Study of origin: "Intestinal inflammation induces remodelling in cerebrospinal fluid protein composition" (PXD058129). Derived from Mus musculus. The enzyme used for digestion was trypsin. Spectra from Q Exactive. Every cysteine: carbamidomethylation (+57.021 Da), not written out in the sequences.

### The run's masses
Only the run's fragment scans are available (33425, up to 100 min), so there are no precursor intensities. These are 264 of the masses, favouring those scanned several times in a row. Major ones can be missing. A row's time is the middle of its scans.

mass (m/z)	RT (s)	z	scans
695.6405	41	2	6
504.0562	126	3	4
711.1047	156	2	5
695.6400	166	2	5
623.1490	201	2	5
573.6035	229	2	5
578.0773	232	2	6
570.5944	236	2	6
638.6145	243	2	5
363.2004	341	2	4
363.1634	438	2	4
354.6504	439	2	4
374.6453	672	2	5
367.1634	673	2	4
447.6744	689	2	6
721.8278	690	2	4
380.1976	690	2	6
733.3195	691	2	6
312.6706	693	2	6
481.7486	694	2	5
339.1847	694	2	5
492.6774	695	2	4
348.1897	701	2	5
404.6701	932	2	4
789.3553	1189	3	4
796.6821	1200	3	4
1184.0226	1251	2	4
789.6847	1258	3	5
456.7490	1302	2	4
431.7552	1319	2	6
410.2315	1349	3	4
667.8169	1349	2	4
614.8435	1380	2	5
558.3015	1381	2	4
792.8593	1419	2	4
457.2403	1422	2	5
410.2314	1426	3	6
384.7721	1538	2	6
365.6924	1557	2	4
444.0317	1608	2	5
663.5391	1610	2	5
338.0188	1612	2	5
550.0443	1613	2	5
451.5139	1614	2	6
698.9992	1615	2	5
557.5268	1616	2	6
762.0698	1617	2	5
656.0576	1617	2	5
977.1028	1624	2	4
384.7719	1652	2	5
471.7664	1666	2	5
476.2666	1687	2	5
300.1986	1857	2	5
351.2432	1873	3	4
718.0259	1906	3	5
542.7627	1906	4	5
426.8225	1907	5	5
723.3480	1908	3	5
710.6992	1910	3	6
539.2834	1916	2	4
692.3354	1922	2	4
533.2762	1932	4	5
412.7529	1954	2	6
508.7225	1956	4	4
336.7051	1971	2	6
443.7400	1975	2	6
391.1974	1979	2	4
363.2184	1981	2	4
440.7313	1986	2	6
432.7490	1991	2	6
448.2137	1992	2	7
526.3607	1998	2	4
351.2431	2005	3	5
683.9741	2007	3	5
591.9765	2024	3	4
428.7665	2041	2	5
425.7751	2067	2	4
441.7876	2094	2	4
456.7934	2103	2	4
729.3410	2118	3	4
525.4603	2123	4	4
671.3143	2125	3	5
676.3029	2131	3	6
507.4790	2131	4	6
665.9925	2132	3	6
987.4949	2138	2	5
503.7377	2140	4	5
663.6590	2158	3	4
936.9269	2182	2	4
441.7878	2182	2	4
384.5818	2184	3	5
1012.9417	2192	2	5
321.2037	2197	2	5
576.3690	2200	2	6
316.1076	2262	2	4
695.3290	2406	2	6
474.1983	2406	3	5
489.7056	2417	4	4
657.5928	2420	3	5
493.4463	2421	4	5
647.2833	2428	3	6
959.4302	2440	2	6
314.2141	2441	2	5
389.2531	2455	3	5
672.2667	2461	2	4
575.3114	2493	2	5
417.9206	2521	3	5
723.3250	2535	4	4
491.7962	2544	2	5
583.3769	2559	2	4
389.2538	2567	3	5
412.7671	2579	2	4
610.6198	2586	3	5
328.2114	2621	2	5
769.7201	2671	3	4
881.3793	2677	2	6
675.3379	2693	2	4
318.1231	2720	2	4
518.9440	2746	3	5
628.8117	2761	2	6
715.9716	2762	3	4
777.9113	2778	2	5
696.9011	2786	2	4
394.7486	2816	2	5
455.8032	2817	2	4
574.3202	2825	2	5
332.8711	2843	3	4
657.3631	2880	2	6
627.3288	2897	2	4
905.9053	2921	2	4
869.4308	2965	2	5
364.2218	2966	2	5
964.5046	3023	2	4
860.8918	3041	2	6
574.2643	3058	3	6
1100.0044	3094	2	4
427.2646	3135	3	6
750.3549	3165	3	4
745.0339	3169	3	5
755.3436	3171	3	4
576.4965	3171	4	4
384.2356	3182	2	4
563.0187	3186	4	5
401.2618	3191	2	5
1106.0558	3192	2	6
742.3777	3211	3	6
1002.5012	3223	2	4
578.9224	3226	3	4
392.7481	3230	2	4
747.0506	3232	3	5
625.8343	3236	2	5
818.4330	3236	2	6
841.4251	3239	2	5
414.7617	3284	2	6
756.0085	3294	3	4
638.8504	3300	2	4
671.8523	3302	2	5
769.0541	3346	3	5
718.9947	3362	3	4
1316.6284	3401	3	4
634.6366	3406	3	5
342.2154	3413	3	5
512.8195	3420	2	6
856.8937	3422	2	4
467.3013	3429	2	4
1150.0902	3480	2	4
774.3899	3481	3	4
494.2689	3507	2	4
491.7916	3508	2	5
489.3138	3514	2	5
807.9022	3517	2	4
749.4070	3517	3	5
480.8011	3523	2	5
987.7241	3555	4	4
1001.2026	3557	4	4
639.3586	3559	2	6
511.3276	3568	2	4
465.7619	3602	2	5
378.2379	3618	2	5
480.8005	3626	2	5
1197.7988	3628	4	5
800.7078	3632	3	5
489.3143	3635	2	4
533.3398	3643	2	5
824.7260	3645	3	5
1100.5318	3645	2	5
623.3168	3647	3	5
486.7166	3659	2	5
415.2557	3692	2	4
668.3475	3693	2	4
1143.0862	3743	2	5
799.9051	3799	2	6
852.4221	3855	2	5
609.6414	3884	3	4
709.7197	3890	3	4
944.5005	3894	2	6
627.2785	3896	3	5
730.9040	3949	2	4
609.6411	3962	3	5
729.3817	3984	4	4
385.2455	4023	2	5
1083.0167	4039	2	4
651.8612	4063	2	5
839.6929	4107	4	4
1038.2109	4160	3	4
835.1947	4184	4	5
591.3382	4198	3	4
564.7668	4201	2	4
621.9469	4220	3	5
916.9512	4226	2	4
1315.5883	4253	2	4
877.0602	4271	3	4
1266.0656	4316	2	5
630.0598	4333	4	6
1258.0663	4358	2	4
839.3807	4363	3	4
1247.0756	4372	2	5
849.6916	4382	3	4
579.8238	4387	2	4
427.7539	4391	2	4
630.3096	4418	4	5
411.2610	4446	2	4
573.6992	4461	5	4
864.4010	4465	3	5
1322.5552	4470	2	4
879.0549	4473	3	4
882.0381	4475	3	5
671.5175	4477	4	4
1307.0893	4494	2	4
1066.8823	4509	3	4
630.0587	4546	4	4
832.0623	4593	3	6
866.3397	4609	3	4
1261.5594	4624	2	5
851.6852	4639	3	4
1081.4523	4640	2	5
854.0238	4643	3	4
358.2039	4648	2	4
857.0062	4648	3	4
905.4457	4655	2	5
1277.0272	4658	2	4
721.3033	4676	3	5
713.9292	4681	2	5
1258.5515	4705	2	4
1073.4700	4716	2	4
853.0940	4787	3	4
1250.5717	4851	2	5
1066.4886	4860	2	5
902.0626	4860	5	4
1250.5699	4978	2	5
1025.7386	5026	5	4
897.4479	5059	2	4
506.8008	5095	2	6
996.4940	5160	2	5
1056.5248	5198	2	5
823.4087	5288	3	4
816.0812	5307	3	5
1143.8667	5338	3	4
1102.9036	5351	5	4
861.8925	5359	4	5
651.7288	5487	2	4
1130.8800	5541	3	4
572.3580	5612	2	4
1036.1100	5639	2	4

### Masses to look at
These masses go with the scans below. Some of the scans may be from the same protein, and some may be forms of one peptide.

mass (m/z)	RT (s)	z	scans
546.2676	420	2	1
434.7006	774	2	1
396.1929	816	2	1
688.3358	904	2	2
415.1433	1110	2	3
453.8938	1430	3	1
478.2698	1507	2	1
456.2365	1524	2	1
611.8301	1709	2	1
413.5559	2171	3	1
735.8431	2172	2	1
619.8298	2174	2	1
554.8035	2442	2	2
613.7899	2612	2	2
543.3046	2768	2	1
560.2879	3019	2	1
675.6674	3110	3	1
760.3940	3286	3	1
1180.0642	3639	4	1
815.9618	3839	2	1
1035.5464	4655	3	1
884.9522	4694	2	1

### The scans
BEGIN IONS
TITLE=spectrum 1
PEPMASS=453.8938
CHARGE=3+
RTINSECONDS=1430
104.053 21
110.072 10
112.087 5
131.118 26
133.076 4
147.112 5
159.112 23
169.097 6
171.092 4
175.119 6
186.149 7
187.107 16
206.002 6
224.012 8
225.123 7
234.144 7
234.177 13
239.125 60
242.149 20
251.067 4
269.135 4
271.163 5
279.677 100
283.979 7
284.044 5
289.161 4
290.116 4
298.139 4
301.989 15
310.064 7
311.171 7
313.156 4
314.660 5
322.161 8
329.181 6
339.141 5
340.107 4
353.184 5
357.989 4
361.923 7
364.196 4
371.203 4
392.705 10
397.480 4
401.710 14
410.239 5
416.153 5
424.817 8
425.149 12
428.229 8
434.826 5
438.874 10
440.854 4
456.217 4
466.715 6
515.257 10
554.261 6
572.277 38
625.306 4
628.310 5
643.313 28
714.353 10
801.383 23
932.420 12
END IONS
Top candidate: LQSVMSAAGSGHSK (prob. 99%)
Protein: Platelet-activating factor acetylhydrolase (Pla2g7, Q60963)
Annotation: {"104.053": "Imm-M", "110.072": "Imm-H", "147.112": "y1+", "225.123": "b2-NH3+", "234.144": "y2+", "242.149": "b2+", "290.116": "int(MSA)", "311.171": "b3-H2O+", "313.156": "y7-H2O++", "322.161": "y7++", "329.181": "b3+", "339.141": "int(GSGH)", "371.203": "y3+", "410.239": "b4-H2O+", "466.715": "y10++", "515.257": "y5+", "554.261": "y6-H2O+", "572.277": "y6+", "625.306": "y7-H2O+", "628.310": "b6-H2O+", "643.313": "y7+", "714.353": "y8+", "801.383": "y9+", "932.420": "y10+"}

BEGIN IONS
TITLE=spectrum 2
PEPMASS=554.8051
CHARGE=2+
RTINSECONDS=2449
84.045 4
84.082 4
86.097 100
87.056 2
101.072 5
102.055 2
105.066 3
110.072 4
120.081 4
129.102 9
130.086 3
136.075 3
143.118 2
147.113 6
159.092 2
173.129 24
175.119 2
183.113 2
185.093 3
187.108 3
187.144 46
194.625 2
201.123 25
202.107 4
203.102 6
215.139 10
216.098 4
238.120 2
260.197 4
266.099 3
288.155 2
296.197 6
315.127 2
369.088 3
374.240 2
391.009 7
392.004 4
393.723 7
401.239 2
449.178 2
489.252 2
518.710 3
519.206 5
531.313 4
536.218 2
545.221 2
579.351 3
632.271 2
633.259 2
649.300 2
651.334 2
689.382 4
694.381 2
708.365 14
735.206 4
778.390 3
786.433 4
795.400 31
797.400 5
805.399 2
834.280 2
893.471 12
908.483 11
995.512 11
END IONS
Top candidate: LSISGNYNLK (prob. 99%)
Protein: Alpha-1-antitrypsin 1-4 (Serpina1d, Q00897)
Annotation: {"84.082": "Imm-K-NH3", "86.097": "Imm-L/I", "87.056": "Imm-N", "129.102": "y1-H2O+", "130.086": "y1-NH3+", "136.075": "Imm-Y", "147.113": "y1+", "173.129": "a2+", "183.113": "b2-H2O+", "201.123": "b2+", "260.197": "y2+", "288.155": "int(SIS)", "296.197": "b3-H2O+", "374.240": "y3+", "401.239": "b4+", "449.178": "int(GNYN)", "489.252": "y9-H2O++", "708.365": "y6+", "795.400": "y7+", "908.483": "y8+", "995.512": "y9+"}

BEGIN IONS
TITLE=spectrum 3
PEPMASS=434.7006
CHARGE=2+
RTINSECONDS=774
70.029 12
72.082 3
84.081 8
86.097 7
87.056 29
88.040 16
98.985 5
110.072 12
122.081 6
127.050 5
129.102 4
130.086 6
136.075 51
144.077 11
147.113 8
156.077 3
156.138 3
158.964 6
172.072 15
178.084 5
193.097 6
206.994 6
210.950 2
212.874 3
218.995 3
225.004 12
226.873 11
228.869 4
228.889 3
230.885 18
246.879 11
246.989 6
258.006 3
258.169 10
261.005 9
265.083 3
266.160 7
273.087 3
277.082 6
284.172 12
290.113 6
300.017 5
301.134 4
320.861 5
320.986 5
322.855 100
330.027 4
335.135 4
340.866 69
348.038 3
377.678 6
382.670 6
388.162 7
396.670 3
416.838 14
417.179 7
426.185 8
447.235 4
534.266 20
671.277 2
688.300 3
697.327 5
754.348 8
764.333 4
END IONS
Top candidate: NGYSYHK (prob. 99%)
Protein: Contactin-1 (Cntn1, P12960)
Annotation: {"84.081": "Imm-K-NH3", "87.056": "a1+", "110.072": "Imm-H", "129.102": "y1-H2O+", "130.086": "y1-NH3+", "136.075": "Imm-Y", "144.077": "a2+", "147.113": "y1+", "172.072": "b2+", "266.160": "y2-H2O+", "284.172": "y2+", "335.135": "b3+", "377.678": "y6++", "388.162": "int(SYH)", "426.185": "prec-NH3++", "447.235": "y3+", "534.266": "y4+", "697.327": "y5+", "754.348": "y6+"}

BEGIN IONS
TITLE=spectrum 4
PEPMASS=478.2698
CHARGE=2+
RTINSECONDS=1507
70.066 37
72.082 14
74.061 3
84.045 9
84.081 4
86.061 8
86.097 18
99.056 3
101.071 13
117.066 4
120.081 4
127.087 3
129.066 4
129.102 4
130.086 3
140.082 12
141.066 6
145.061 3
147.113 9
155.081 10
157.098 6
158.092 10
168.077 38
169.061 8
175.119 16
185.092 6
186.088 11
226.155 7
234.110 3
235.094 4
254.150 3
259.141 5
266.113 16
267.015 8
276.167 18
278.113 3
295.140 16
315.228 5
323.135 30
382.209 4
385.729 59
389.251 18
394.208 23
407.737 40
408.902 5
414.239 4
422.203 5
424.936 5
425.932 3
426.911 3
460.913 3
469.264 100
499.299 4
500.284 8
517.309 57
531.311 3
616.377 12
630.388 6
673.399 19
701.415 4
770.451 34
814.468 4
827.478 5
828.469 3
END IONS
Top candidate: QGPGVQITR (prob. 99%)
Protein: VPS10 domain-containing receptor SorCS2 (Sorcs2, Q9EPR5)
Annotation: {"70.066": "Imm-P", "72.082": "Imm-V", "74.061": "Imm-T", "84.045": "Imm-Q-NH3", "86.097": "Imm-L/I", "101.071": "a1+", "127.087": "int(GP-CO)", "129.102": "int(GV-CO)", "155.081": "int(GP)", "157.098": "int(GV)", "158.092": "a2+", "168.077": "b2-H2O+", "169.061": "b2-NH3+", "175.119": "y1+", "186.088": "b2+", "254.150": "int(PGV)", "259.141": "y2-NH3+", "266.113": "b3-NH3+", "276.167": "y2+", "323.135": "b4-NH3+", "382.209": "int(PGVQ)", "385.729": "y7++", "389.251": "y3+", "414.239": "y8++", "422.203": "b5-NH3+", "469.264": "prec-H2O++", "499.299": "y4-H2O+", "500.284": "y4-NH3+", "517.309": "y4+", "616.377": "y5+", "673.399": "y6+", "770.451": "y7+", "827.478": "y8+"}

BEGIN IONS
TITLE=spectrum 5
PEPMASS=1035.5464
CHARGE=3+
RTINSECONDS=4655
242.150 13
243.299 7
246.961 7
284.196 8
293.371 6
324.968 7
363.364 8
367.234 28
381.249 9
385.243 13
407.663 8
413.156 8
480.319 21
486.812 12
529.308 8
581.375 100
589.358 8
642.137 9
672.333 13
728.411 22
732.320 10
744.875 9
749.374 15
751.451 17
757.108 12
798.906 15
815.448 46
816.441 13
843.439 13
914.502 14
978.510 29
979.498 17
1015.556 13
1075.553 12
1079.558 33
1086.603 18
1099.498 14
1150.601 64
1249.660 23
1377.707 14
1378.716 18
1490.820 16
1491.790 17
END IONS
Top candidate: AVLTIDETGTEAAAATVLQVATYSM(+15.99)PPIVR (prob. 90%)
Protein: Alpha-1-antitrypsin 1-4 (Serpina1d, Q00897)
Annotation: {"242.150": "int(LQ)", "284.196": "b3+", "367.234": "b4-H2O+", "385.243": "b4+", "480.319": "b5-H2O+", "581.375": "y5+", "728.411": "y6+", "815.448": "y7+", "843.439": "b8+", "914.502": "y8-CH4SO+", "978.510": "y8+", "1015.556": "y9-CH4SO+", "1079.558": "y9+", "1150.601": "y10+", "1249.660": "y11+", "1377.707": "y12+", "1378.716": "y12+ M+1", "1490.820": "y13+"}

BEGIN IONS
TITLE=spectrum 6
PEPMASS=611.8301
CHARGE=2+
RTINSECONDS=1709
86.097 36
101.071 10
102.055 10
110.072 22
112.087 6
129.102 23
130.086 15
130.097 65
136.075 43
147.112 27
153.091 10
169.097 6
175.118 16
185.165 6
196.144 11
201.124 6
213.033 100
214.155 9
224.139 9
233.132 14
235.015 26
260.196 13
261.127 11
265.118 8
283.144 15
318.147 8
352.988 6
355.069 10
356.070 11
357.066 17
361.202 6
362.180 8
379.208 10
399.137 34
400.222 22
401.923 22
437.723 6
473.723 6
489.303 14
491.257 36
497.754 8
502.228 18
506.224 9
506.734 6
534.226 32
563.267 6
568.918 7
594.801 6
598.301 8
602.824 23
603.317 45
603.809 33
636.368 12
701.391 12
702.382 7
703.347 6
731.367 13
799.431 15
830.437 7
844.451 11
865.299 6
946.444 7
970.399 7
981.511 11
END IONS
Top candidate: QLHLNNNELK (prob. 99%)
Protein: SLIT and NTRK-like protein 4 (Slitrk4, Q810B8)
Annotation: {"86.097": "Imm-L/I", "101.071": "a1+", "102.055": "Imm-E", "110.072": "Imm-H", "129.102": "y1-H2O+", "130.086": "y1-NH3+", "147.112": "y1+", "214.155": "a2+", "224.139": "b2-H2O+", "260.196": "y2+", "362.180": "b3-NH3+", "379.208": "b3+", "473.723": "b8-NH3++", "491.257": "y8++", "602.824": "prec-H2O++", "603.317": "prec-NH3++", "703.347": "b6-NH3+", "731.367": "y6+", "844.451": "y7+", "946.444": "b8-NH3+", "981.511": "y8+"}

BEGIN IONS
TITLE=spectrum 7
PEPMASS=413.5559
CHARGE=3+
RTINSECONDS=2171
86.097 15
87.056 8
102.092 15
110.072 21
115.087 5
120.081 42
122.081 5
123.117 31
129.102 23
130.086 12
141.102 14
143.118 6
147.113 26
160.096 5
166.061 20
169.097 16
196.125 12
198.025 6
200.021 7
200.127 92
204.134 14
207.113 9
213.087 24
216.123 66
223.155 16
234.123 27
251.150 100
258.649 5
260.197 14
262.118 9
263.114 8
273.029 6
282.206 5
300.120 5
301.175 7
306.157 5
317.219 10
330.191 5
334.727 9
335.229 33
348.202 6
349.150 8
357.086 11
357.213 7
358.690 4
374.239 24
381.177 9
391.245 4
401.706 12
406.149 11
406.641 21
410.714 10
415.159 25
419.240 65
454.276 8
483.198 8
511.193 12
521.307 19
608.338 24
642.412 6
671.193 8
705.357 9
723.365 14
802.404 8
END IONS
Top candidate: LHPAPDSFNLK (prob. 99%)
Protein: Prepronociceptin (Pnoc, Q64387)
Annotation: {"86.097": "Imm-L/I", "87.056": "Imm-N", "110.072": "Imm-H", "120.081": "Imm-F", "129.102": "y1-H2O+", "130.086": "y1-NH3+", "141.102": "int(PA-CO)", "147.113": "y1+", "169.097": "int(PA)", "213.087": "int(PD)", "223.155": "a2+", "234.123": "int(FN-CO)", "251.150": "b2+", "258.649": "b5++", "260.197": "y2+", "262.118": "int(FN)", "300.120": "int(PDS)", "306.157": "int(HPA)", "330.191": "b3-H2O+", "348.202": "b3+", "349.150": "int(SFN)", "357.213": "y3-NH3+", "374.239": "y3+", "381.177": "int(PAPD)", "391.245": "a4+", "401.706": "y7-H2O++", "410.714": "y7++", "419.240": "b4+", "521.307": "y4+", "608.338": "y5+", "705.357": "y6-H2O+", "723.365": "y6+", "802.404": "y7-H2O+"}

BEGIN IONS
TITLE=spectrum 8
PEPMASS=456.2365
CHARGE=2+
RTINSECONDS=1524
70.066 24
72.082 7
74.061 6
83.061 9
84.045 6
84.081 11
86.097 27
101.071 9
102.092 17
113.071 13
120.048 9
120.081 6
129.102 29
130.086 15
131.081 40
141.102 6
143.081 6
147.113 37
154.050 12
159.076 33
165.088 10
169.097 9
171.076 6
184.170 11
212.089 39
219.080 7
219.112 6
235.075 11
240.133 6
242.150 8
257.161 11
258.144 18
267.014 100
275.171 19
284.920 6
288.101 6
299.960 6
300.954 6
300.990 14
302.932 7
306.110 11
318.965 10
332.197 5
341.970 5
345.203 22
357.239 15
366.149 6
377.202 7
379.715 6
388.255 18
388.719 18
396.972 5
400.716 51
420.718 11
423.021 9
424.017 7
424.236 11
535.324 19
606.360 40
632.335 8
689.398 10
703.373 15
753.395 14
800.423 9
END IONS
Top candidate: ASM(+15.99)AFLQK (prob. 99%)
Protein: Platelet-activating factor acetylhydrolase (Pla2g7, Q60963)
Annotation: {"84.045": "Imm-Q-NH3", "84.081": "Imm-K-NH3", "86.097": "Imm-L/I", "101.071": "Imm-Q", "120.081": "Imm-F", "129.102": "y1-H2O+", "130.086": "y1-NH3+", "131.081": "a2+", "147.113": "y1+", "159.076": "b2+", "257.161": "y2-H2O+", "258.144": "y2-NH3+", "275.171": "y2+", "288.101": "b3-H2O+", "306.110": "b3+", "332.197": "int(AFL)", "345.203": "y6-CH4SO++", "366.149": "int(M(+15.99)AF)", "377.202": "y6++", "388.255": "y3+", "388.719": "y7-CH4SO++", "420.718": "y7++", "424.236": "prec-CH4SO++", "535.324": "y4+", "606.360": "y5+", "689.398": "y6-CH4SO+", "753.395": "y6+"}

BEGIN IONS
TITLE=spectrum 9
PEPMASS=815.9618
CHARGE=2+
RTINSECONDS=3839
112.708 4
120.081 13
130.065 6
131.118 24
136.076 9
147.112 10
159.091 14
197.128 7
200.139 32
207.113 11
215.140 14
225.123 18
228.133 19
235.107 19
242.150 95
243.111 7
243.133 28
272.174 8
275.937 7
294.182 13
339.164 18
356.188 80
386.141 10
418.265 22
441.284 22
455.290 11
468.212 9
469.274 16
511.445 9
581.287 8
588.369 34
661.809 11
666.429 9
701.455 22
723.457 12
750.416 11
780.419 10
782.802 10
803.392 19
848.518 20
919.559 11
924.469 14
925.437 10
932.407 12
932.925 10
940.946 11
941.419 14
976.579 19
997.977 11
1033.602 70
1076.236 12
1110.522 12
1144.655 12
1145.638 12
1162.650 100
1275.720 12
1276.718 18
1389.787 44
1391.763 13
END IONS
Top candidate: LQNIEGGAFLGLSALK (prob. 99%)
Protein: SLIT and NTRK-like protein 4 (Slitrk4, Q810B8)
Annotation: {"120.081": "Imm-F", "147.112": "y1+", "200.139": "int(NI-CO)", "215.140": "int(IE-CO)", "225.123": "b2-NH3+", "228.133": "int(NI)", "242.150": "b2+", "243.133": "int(IE)", "339.164": "b3-NH3+", "356.188": "b3+", "418.265": "y4+", "441.284": "a4+", "469.274": "b4+", "581.287": "b5-NH3+", "588.369": "y6+", "701.455": "y7+", "750.416": "y15-H2O++", "848.518": "y8+", "919.559": "y9+", "976.579": "y10+", "1033.602": "y11+", "1162.650": "y12+", "1275.720": "y13+", "1276.718": "y13+ M+1", "1389.787": "y14+"}

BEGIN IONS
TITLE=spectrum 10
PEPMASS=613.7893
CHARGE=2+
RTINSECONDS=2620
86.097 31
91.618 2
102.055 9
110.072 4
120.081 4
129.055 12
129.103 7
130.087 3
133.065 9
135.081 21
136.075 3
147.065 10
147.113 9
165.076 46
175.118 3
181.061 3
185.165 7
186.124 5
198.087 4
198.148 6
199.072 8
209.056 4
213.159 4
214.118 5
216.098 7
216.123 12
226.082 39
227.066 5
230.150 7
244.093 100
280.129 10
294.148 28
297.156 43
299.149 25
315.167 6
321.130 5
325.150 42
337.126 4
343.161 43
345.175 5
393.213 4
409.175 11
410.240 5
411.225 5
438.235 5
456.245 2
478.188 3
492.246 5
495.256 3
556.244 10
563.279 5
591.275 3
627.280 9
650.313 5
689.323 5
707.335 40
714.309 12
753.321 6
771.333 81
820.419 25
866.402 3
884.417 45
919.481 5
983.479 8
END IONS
Top candidate: ENVLGSAFDM(+15.99)K (prob. 99%)
Protein: Platelet-activating factor acetylhydrolase (Pla2g7, Q60963)
Annotation: {"86.097": "Imm-L/I", "102.055": "a1+", "120.081": "Imm-F", "129.103": "y1-H2O+", "130.087": "y1-NH3+", "147.113": "y1+", "185.165": "int(VL-CO)", "186.124": "int(NV-CO)", "213.159": "int(VL)", "214.118": "int(NV)", "216.098": "a2+", "226.082": "b2-H2O+", "227.066": "b2-NH3+", "230.150": "y2-CH4SO+", "244.093": "b2+", "294.148": "y2+", "315.167": "a3+", "325.150": "b3-H2O+", "343.161": "b3+", "345.175": "y3-CH4SO+", "409.175": "y3+", "438.235": "b4-H2O+", "456.245": "b4+", "492.246": "y9++", "495.256": "b5-H2O+", "556.244": "y4+", "563.279": "y5-CH4SO+", "627.280": "y5+", "650.313": "y6-CH4SO+", "707.335": "y7-CH4SO+", "714.309": "y6+", "753.321": "y7-H2O+", "771.333": "y7+", "820.419": "y8-CH4SO+", "866.402": "y8-H2O+", "884.417": "y8+", "919.481": "y9-CH4SO+", "983.479": "y9+"}

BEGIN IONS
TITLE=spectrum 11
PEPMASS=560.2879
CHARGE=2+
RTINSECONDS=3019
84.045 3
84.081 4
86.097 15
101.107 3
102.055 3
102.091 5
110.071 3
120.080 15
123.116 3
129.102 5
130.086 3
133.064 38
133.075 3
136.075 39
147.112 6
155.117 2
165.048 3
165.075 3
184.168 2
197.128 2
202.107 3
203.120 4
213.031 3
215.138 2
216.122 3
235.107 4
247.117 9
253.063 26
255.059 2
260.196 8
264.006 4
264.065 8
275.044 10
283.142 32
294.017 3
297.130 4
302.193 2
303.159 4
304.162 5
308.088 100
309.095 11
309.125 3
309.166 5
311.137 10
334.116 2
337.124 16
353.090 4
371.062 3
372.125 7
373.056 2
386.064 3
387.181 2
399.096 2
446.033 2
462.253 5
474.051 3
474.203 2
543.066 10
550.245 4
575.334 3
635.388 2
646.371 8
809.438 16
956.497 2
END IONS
Top candidate: YFYAISDIK (prob. 99%)
Protein: Netrin-G1 (Ntng1, Q8R4G0)
Annotation: {"84.081": "Imm-K-NH3", "86.097": "Imm-L/I", "101.107": "Imm-K", "120.080": "Imm-F", "129.102": "y1-H2O+", "130.086": "y1-NH3+", "136.075": "Imm-Y", "147.112": "y1+", "260.196": "y2+", "283.142": "a2+", "311.137": "b2+", "462.253": "y4+", "474.203": "b3+", "575.334": "y5+", "646.371": "y6+", "809.438": "y7+", "956.497": "y8+"}

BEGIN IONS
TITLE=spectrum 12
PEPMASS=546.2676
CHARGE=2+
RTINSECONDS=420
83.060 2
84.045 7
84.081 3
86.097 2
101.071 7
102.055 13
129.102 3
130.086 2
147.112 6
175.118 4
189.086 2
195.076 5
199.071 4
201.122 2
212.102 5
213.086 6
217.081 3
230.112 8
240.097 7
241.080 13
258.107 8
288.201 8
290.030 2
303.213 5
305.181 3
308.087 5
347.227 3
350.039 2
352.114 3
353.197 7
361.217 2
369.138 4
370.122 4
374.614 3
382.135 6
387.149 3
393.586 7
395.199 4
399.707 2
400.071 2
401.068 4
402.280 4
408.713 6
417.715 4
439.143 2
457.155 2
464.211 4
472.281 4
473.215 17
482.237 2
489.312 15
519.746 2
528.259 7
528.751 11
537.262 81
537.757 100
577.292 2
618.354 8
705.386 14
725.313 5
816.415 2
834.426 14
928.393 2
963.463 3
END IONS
Top candidate: QEESESVRK (prob. 99%)
Protein: Platelet-activating factor acetylhydrolase (Pla2g7, Q60963)
Annotation: {"84.045": "Imm-E-H2O", "84.081": "Imm-K-NH3", "101.071": "a1+", "102.055": "Imm-E", "129.102": "y1-H2O+", "130.086": "y1-NH3+", "147.112": "y1+", "189.086": "int(ES-CO)", "199.071": "int(ES-H2O)", "217.081": "int(ES)", "230.112": "a2+", "240.097": "b2-H2O+", "241.080": "b2-NH3+", "258.107": "b2+", "303.213": "y2+", "353.197": "y6++", "369.138": "b3-H2O+", "370.122": "b3-NH3+", "387.149": "b3+", "402.280": "y3+", "408.713": "y7-H2O++", "417.715": "y7++", "457.155": "b4-NH3+", "464.211": "b8-H2O++", "472.281": "y4-NH3+", "473.215": "b8++", "482.237": "y8++", "489.312": "y4+", "537.262": "prec-H2O++", "537.757": "prec-NH3++", "618.354": "y5+", "705.386": "y6+", "816.415": "y7-H2O+", "834.426": "y7+", "928.393": "b8-NH3+", "963.463": "y8+"}

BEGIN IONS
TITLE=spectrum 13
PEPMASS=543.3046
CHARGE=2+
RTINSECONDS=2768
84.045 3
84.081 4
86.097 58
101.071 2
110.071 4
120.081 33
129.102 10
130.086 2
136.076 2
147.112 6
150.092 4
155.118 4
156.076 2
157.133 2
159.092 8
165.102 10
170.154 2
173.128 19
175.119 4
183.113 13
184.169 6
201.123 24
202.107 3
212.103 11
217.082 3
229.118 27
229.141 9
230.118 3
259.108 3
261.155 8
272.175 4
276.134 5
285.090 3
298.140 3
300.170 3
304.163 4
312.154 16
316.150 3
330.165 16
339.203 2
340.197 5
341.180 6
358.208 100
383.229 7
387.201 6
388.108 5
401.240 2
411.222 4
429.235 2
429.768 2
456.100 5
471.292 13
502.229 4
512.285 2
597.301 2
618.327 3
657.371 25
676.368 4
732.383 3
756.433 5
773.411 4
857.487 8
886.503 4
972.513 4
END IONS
Top candidate: LDTVWIPNK (prob. 99%)
Protein: Platelet-activating factor acetylhydrolase (Pla2g7, Q60963)
Annotation: {"84.081": "Imm-K-NH3", "86.097": "Imm-L/I", "129.102": "y1-H2O+", "130.086": "y1-NH3+", "147.112": "y1+", "159.092": "Imm-W", "201.123": "a2+", "212.103": "int(PN)", "217.082": "int(DT)", "229.118": "b2+", "261.155": "y2+", "272.175": "int(WI-CO)", "298.140": "int(DTV-H2O)", "300.170": "int(WI)", "312.154": "b3-H2O+", "316.150": "int(DTV)", "330.165": "b3+", "340.197": "y3-H2O+", "341.180": "y3-NH3+", "358.208": "y3+", "387.201": "int(TVW)", "401.240": "a4+", "411.222": "b4-H2O+", "429.235": "b4+", "471.292": "y4+", "502.229": "int(DTVW)", "597.301": "b5-H2O+", "657.371": "y5+", "756.433": "y6+", "857.487": "y7+", "972.513": "y8+"}

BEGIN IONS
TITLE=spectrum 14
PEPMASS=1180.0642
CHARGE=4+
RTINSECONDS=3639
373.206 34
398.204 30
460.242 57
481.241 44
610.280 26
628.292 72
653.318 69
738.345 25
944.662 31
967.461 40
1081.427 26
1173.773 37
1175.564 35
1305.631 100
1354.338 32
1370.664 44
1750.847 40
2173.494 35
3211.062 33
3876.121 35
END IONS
Top candidate: no reliable match

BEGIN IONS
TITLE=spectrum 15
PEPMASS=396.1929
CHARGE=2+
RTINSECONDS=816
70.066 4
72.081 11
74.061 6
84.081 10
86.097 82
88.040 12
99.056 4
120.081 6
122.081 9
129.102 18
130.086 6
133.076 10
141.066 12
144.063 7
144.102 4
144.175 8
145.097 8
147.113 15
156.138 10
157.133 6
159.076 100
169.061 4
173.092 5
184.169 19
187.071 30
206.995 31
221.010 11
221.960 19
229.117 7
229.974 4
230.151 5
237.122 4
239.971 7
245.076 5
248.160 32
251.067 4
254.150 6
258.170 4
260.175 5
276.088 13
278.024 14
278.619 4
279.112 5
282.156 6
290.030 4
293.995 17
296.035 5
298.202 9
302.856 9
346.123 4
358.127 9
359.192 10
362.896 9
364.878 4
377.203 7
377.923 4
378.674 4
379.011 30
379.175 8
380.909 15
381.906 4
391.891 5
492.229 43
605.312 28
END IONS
Top candidate: DAIDETK (prob. 98%)
Protein: Platelet-activating factor acetylhydrolase (Pla2g7, Q60963)
Annotation: {"74.061": "Imm-T", "84.081": "Imm-K-NH3", "86.097": "Imm-L/I", "88.040": "a1+", "129.102": "y1-H2O+", "130.086": "y1-NH3+", "147.113": "y1+", "159.076": "a2+", "169.061": "b2-H2O+", "187.071": "b2+", "229.117": "int(ID)", "230.151": "y2-H2O+", "245.076": "int(DE)", "248.160": "y2+", "346.123": "int(DET)", "359.192": "y3-H2O+", "377.203": "y3+", "492.229": "y4+", "605.312": "y5+"}

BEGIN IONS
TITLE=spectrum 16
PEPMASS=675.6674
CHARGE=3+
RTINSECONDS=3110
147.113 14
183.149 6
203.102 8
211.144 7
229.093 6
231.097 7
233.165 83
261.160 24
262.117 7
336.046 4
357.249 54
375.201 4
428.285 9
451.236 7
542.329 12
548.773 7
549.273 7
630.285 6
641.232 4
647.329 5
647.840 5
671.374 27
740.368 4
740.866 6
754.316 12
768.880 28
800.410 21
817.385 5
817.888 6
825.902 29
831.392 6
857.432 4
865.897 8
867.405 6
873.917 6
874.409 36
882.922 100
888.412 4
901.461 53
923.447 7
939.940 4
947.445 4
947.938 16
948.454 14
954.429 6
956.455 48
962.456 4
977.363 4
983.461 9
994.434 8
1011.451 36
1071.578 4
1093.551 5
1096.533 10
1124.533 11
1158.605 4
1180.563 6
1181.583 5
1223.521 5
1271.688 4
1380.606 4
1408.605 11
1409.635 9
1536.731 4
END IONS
Top candidate: IFNNGADLSGITEENAPLK with a sodium ion in place of a proton (+21.982 Da); the site is not settled (prob. 90%)
Protein: Alpha-1-antitrypsin 1-4 (Serpina1d, Q00897) (or a close relative)
Annotation: {"147.113": "y1+", "183.149": "int(PL-CO)", "203.102": "int(TE-CO)", "211.144": "int(PL)", "229.093": "int(NN)", "231.097": "int(TE)", "233.165": "a2+", "261.160": "b2+", "262.117": "int(FN)", "357.249": "y3+", "375.201": "b3+", "428.285": "y4+", "451.236": "y8++", "542.329": "y5+", "671.374": "y6+", "740.368": "y14++", "740.866": "y14++ M+1", "754.316": "b7+", "768.880": "y15++", "800.410": "y7+", "817.385": "y16-NH3++", "817.888": "y16-NH3++ M+1", "825.902": "y16++", "867.405": "b8+", "873.917": "y17-H2O++", "874.409": "y17-NH3++", "882.922": "y17++", "901.461": "y8+", "947.445": "y18-H2O++", "947.938": "y18-NH3++", "954.429": "b9+", "956.455": "y18++", "983.461": "a10+", "1011.451": "b10+", "1096.533": "a11+", "1124.533": "b11+", "1158.605": "y11+", "1271.688": "y12+"}

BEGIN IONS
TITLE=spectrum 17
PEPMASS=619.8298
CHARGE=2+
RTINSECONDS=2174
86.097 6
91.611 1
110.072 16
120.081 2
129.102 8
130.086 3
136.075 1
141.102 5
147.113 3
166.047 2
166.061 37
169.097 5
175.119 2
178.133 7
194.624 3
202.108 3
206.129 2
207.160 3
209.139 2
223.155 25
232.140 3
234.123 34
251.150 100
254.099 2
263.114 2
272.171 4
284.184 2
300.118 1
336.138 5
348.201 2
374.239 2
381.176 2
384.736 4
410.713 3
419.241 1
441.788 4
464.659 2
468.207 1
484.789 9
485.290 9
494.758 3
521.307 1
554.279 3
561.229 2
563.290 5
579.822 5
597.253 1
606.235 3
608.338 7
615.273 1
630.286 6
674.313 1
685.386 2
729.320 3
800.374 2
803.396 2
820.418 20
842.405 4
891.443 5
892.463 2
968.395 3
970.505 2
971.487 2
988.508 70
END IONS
Same neutral mass as scan 7, in a different charge state and at about the same time. The peaks in common include scan 7's b2+, b3+, b4+, y1+, y3+, y4+, y5+ and y7++.
Top candidate: LHPAPDSFNLK (prob. 99%)
Protein: Prepronociceptin (Pnoc, Q64387)
Annotation: {"86.097": "Imm-L/I", "110.072": "Imm-H", "120.081": "Imm-F", "129.102": "y1-H2O+", "130.086": "y1-NH3+", "141.102": "int(PA-CO)", "147.113": "y1+", "169.097": "int(PA)", "223.155": "a2+", "251.150": "b2+", "300.118": "int(PDS)", "348.201": "b3+", "374.239": "y3+", "381.176": "int(PAPD)", "410.713": "y7++", "419.241": "b4+", "468.207": "int(PAPDS)", "494.758": "y9++", "521.307": "y4+", "554.279": "y10-H2O++", "561.229": "int(PDSFN)", "563.290": "y10++", "608.338": "y5+", "615.273": "int(PAPDSF)", "674.313": "int(PDSFNL)", "803.396": "y7-NH3+", "820.418": "y7+", "970.505": "y9-H2O+", "971.487": "y9-NH3+", "988.508": "y9+"}

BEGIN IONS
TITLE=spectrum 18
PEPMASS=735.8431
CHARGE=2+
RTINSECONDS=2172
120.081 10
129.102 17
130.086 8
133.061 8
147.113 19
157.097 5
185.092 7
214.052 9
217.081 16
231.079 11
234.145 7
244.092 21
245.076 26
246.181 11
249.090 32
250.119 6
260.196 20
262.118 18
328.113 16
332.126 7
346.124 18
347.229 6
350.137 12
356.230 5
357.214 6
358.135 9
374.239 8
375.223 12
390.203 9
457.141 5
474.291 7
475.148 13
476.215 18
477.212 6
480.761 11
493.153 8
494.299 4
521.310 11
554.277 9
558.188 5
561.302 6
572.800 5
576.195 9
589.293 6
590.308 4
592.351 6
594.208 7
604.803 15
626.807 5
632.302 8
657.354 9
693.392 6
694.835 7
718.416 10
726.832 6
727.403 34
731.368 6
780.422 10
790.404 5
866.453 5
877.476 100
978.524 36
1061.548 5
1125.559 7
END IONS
Top candidate: DETM(+15.99)TPSTAFQVK (prob. 99%)
Protein: Contactin-1 (Cntn1, P12960)
Annotation: {"120.081": "Imm-F", "129.102": "y1-H2O+", "130.086": "y1-NH3+", "147.113": "y1+", "157.097": "int(PS-CO)", "185.092": "int(PS)", "217.081": "a2+", "231.079": "int(TM(+15.99)-H2O)", "245.076": "b2+", "246.181": "y2+", "249.090": "int(TM(+15.99))", "328.113": "b3-H2O+", "332.126": "int(TM(+15.99)T-H2O)", "346.124": "b3+", "350.137": "int(TM(+15.99)T)", "356.230": "y3-H2O+", "357.214": "y3-NH3+", "374.239": "y3+", "475.148": "b4-H2O+", "480.761": "y9-H2O++", "521.310": "y4+", "554.277": "y10-H2O++", "576.195": "b5-H2O+", "594.208": "b5+", "604.803": "y11-H2O++", "632.302": "int(PSTAFQ)", "693.392": "y6+", "726.832": "prec-H2O++", "780.422": "y7+", "877.476": "y8+", "978.524": "y9+", "1125.559": "y10+"}

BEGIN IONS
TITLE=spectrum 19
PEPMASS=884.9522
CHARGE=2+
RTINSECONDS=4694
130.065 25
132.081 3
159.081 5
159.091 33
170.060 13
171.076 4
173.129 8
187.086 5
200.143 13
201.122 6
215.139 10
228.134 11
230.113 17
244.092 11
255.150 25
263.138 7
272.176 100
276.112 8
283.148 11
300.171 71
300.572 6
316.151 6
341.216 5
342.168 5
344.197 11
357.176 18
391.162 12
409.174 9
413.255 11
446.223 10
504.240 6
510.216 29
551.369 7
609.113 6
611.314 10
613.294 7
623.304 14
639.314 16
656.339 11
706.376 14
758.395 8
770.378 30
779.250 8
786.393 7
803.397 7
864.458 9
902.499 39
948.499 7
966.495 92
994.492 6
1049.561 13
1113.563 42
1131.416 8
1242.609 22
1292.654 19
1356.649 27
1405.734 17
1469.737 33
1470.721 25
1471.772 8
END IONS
Top candidate: WLLNEFPVFITM(+15.99)DK (prob. 99%)
Protein: Contactin-1 (Cntn1, P12960)
Annotation: {"159.091": "Imm-W", "215.139": "int(IT)", "228.134": "int(LN)", "244.092": "int(NE)", "272.176": "a2+", "300.171": "b2+", "341.216": "int(LLN)", "344.197": "int(FPV)", "357.176": "int(LNE)", "391.162": "y3-H2O+", "409.174": "y3+", "413.255": "b3+", "446.223": "y4-CH4SO+", "510.216": "y4+", "613.294": "y10-NH3++", "623.304": "y5+", "639.314": "b5-NH3+", "656.339": "b5+", "706.376": "y6-CH4SO+", "770.378": "y6+", "803.397": "b6+", "902.499": "y8-CH4SO+", "966.495": "y8+", "1049.561": "y9-CH4SO+", "1113.563": "y9+", "1242.609": "y10+", "1292.654": "y11-CH4SO+", "1356.649": "y11+", "1405.734": "y12-CH4SO+", "1469.737": "y12+"}

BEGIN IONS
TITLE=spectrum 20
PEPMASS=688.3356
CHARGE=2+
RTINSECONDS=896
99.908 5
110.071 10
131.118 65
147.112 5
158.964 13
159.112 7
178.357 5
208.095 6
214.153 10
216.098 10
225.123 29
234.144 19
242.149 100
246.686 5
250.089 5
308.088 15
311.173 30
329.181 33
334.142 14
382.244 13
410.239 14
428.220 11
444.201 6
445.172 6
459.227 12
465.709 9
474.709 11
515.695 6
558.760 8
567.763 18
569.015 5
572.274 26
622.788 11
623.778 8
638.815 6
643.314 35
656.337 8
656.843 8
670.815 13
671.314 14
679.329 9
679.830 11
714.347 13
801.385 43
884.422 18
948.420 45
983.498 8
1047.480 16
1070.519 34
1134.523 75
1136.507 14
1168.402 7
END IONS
Compared with scan 1, the neutral mass is about 16.00 Da heavier. Recurring here: scan 1's b2+, b3+, y1+, y2+, y6+, y7+, y8+ and y9+. Moved by the same mass, divided by the ion's charge: scan 1's y10+ to 948.420, y10++ to 474.709.
Top candidate: LQSVM(+15.99)SAAGSGHSK (prob. 99%)
Protein: Platelet-activating factor acetylhydrolase (Pla2g7, Q60963)
Annotation: {"110.071": "Imm-H", "147.112": "y1+", "214.153": "a2+", "216.098": "int(QS)", "225.123": "b2-NH3+", "234.144": "y2+", "242.149": "b2+", "311.173": "b3-H2O+", "329.181": "b3+", "334.142": "int(SVM(+15.99))", "410.239": "b4-H2O+", "428.220": "y4+", "465.709": "y10-H2O++", "474.709": "y10++", "558.760": "y12-H2O++", "567.763": "y12++", "572.274": "y6+", "622.788": "y13-H2O++", "643.314": "y7+", "656.337": "prec-CH4SO++", "656.843": "prec-CH4SO++ M+1", "679.329": "prec-H2O++", "679.830": "prec-NH3++", "714.347": "y8+", "801.385": "y9+", "884.422": "y10-CH4SO+", "948.420": "y10+", "1047.480": "y11+", "1070.519": "y12-CH4SO+", "1134.523": "y12+"}

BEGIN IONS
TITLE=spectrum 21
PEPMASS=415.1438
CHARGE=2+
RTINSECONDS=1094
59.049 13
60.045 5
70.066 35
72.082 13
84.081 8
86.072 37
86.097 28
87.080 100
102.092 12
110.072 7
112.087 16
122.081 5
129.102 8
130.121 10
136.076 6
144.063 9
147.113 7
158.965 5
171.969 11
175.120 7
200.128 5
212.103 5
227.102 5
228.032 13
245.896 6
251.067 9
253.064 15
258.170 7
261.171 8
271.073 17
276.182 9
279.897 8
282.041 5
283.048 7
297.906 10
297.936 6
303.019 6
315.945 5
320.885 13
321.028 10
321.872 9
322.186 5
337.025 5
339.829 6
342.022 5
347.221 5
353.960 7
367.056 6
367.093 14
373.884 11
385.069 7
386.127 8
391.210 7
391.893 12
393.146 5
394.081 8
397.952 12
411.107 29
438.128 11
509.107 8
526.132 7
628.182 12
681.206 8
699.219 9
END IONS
Top candidate: unknown

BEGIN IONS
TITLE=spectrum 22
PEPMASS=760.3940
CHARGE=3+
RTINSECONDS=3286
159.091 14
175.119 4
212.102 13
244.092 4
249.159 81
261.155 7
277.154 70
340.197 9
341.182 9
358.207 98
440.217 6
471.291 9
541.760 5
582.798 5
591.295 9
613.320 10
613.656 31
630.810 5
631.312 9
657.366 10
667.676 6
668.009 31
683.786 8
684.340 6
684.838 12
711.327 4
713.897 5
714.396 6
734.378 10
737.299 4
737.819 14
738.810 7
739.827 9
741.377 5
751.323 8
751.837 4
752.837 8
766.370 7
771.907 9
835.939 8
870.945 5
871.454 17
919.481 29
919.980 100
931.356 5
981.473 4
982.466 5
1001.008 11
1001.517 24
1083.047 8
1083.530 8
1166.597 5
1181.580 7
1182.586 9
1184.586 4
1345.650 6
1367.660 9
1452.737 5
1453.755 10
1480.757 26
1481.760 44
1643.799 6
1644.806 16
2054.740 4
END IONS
Top candidate: LYYPAQDQGRLDTVWIPNK via the M+2 peak (prob. 65%) or LYYPAQDQ(+0.98)GRLDTVWIPNK via the M+1 peak (prob. 15%) or LYYPAQ(+0.98)DQGRLDTVWIPNK via the M+1 peak (prob. 5%)
Deamidation and a 13C precursor both add about 1 Da.
Protein: Platelet-activating factor acetylhydrolase (Pla2g7, Q60963)
Annotation, taking the likeliest candidate: {"159.091": "Imm-W", "249.159": "a2+", "261.155": "y2+", "277.154": "b2+", "340.197": "y3-H2O+", "341.182": "y3-NH3+", "358.207": "y3+", "440.217": "b3+", "471.291": "y4+", "613.320": "y16+++", "613.656": "y16+++ M+1", "657.366": "y5+", "667.676": "y17+++", "668.009": "y17+++ M+1", "713.897": "y12++", "714.396": "y12++ M+1", "870.945": "y15++", "871.454": "y15++ M+1", "919.481": "y16++", "919.980": "y16++ M+1", "1001.008": "y17++", "1001.517": "y17++ M+1"}

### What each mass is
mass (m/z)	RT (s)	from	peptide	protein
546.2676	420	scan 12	QEESESVRK	Pla2g7
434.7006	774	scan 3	NGYSYHK	Cntn1
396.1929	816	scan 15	DAIDETK	Pla2g7
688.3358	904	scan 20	LQSVM(+15.99)SAAGSGHSK	Pla2g7
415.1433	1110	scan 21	unlabelled	-
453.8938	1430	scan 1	LQSVMSAAGSGHSK	Pla2g7
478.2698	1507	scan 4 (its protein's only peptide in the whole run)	QGPGVQITR	Sorcs2 (rests on one peptide)
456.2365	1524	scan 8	ASM(+15.99)AFLQK	Pla2g7
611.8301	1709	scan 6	QLHLNNNELK	Slitrk4
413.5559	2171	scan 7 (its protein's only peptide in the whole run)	LHPAPDSFNLK	Pnoc (rests on one peptide)
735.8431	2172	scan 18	DETM(+15.99)TPSTAFQVK	Cntn1
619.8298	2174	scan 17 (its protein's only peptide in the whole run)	LHPAPDSFNLK	Pnoc (rests on one peptide)
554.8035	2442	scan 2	LSISGNYNLK	Serpina1d
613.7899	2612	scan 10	ENVLGSAFDM(+15.99)K	Pla2g7
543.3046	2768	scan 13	LDTVWIPNK	Pla2g7
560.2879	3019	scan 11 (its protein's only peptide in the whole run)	YFYAISDIK	Ntng1 (rests on one peptide)
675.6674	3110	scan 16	IFNNGADLSGITEENAPLK with a sodium ion in place of a proton (+21.982 Da); the site is not settled	Serpina1d (or a close relative)
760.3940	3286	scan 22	LYYPAQDQGRLDTVWIPNK via the M+2 peak (uncertain)	Pla2g7
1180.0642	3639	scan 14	unlabelled	-
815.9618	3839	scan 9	LQNIEGGAFLGLSALK	Slitrk4
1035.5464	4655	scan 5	AVLTIDETGTEAAAATVLQVATYSM(+15.99)PPIVR	Serpina1d
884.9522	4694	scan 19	WLLNEFPVFITM(+15.99)DK	Cntn1

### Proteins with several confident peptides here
- Scans 1, 8, 10, 12, 13, 15, 20 and 22: 7 peptides of Platelet-activating factor acetylhydrolase (Pla2g7, Q60963). These scans cover residues 41-54, 82-100, 210-218, 245-255, 259-265 and 386-393 of its 440 residues.
- Scans 2, 5 and 16: 3 peptides of Alpha-1-antitrypsin 1-4 (Serpina1d, Q00897). These scans cover residues 309-318, 329-347 and 355-384 of its 413 residues. 1 of the peptides could also come from a close relative.
- Scans 3, 18 and 19: 3 peptides of Contactin-1 (Cntn1, P12960). These scans cover residues 172-185, 367-373 and 773-785 of its 1020 residues.
- Scans 6 and 9: 2 peptides of SLIT and NTRK-like protein 4 (Slitrk4, Q810B8). These scans cover residues 95-120 of its 837 residues.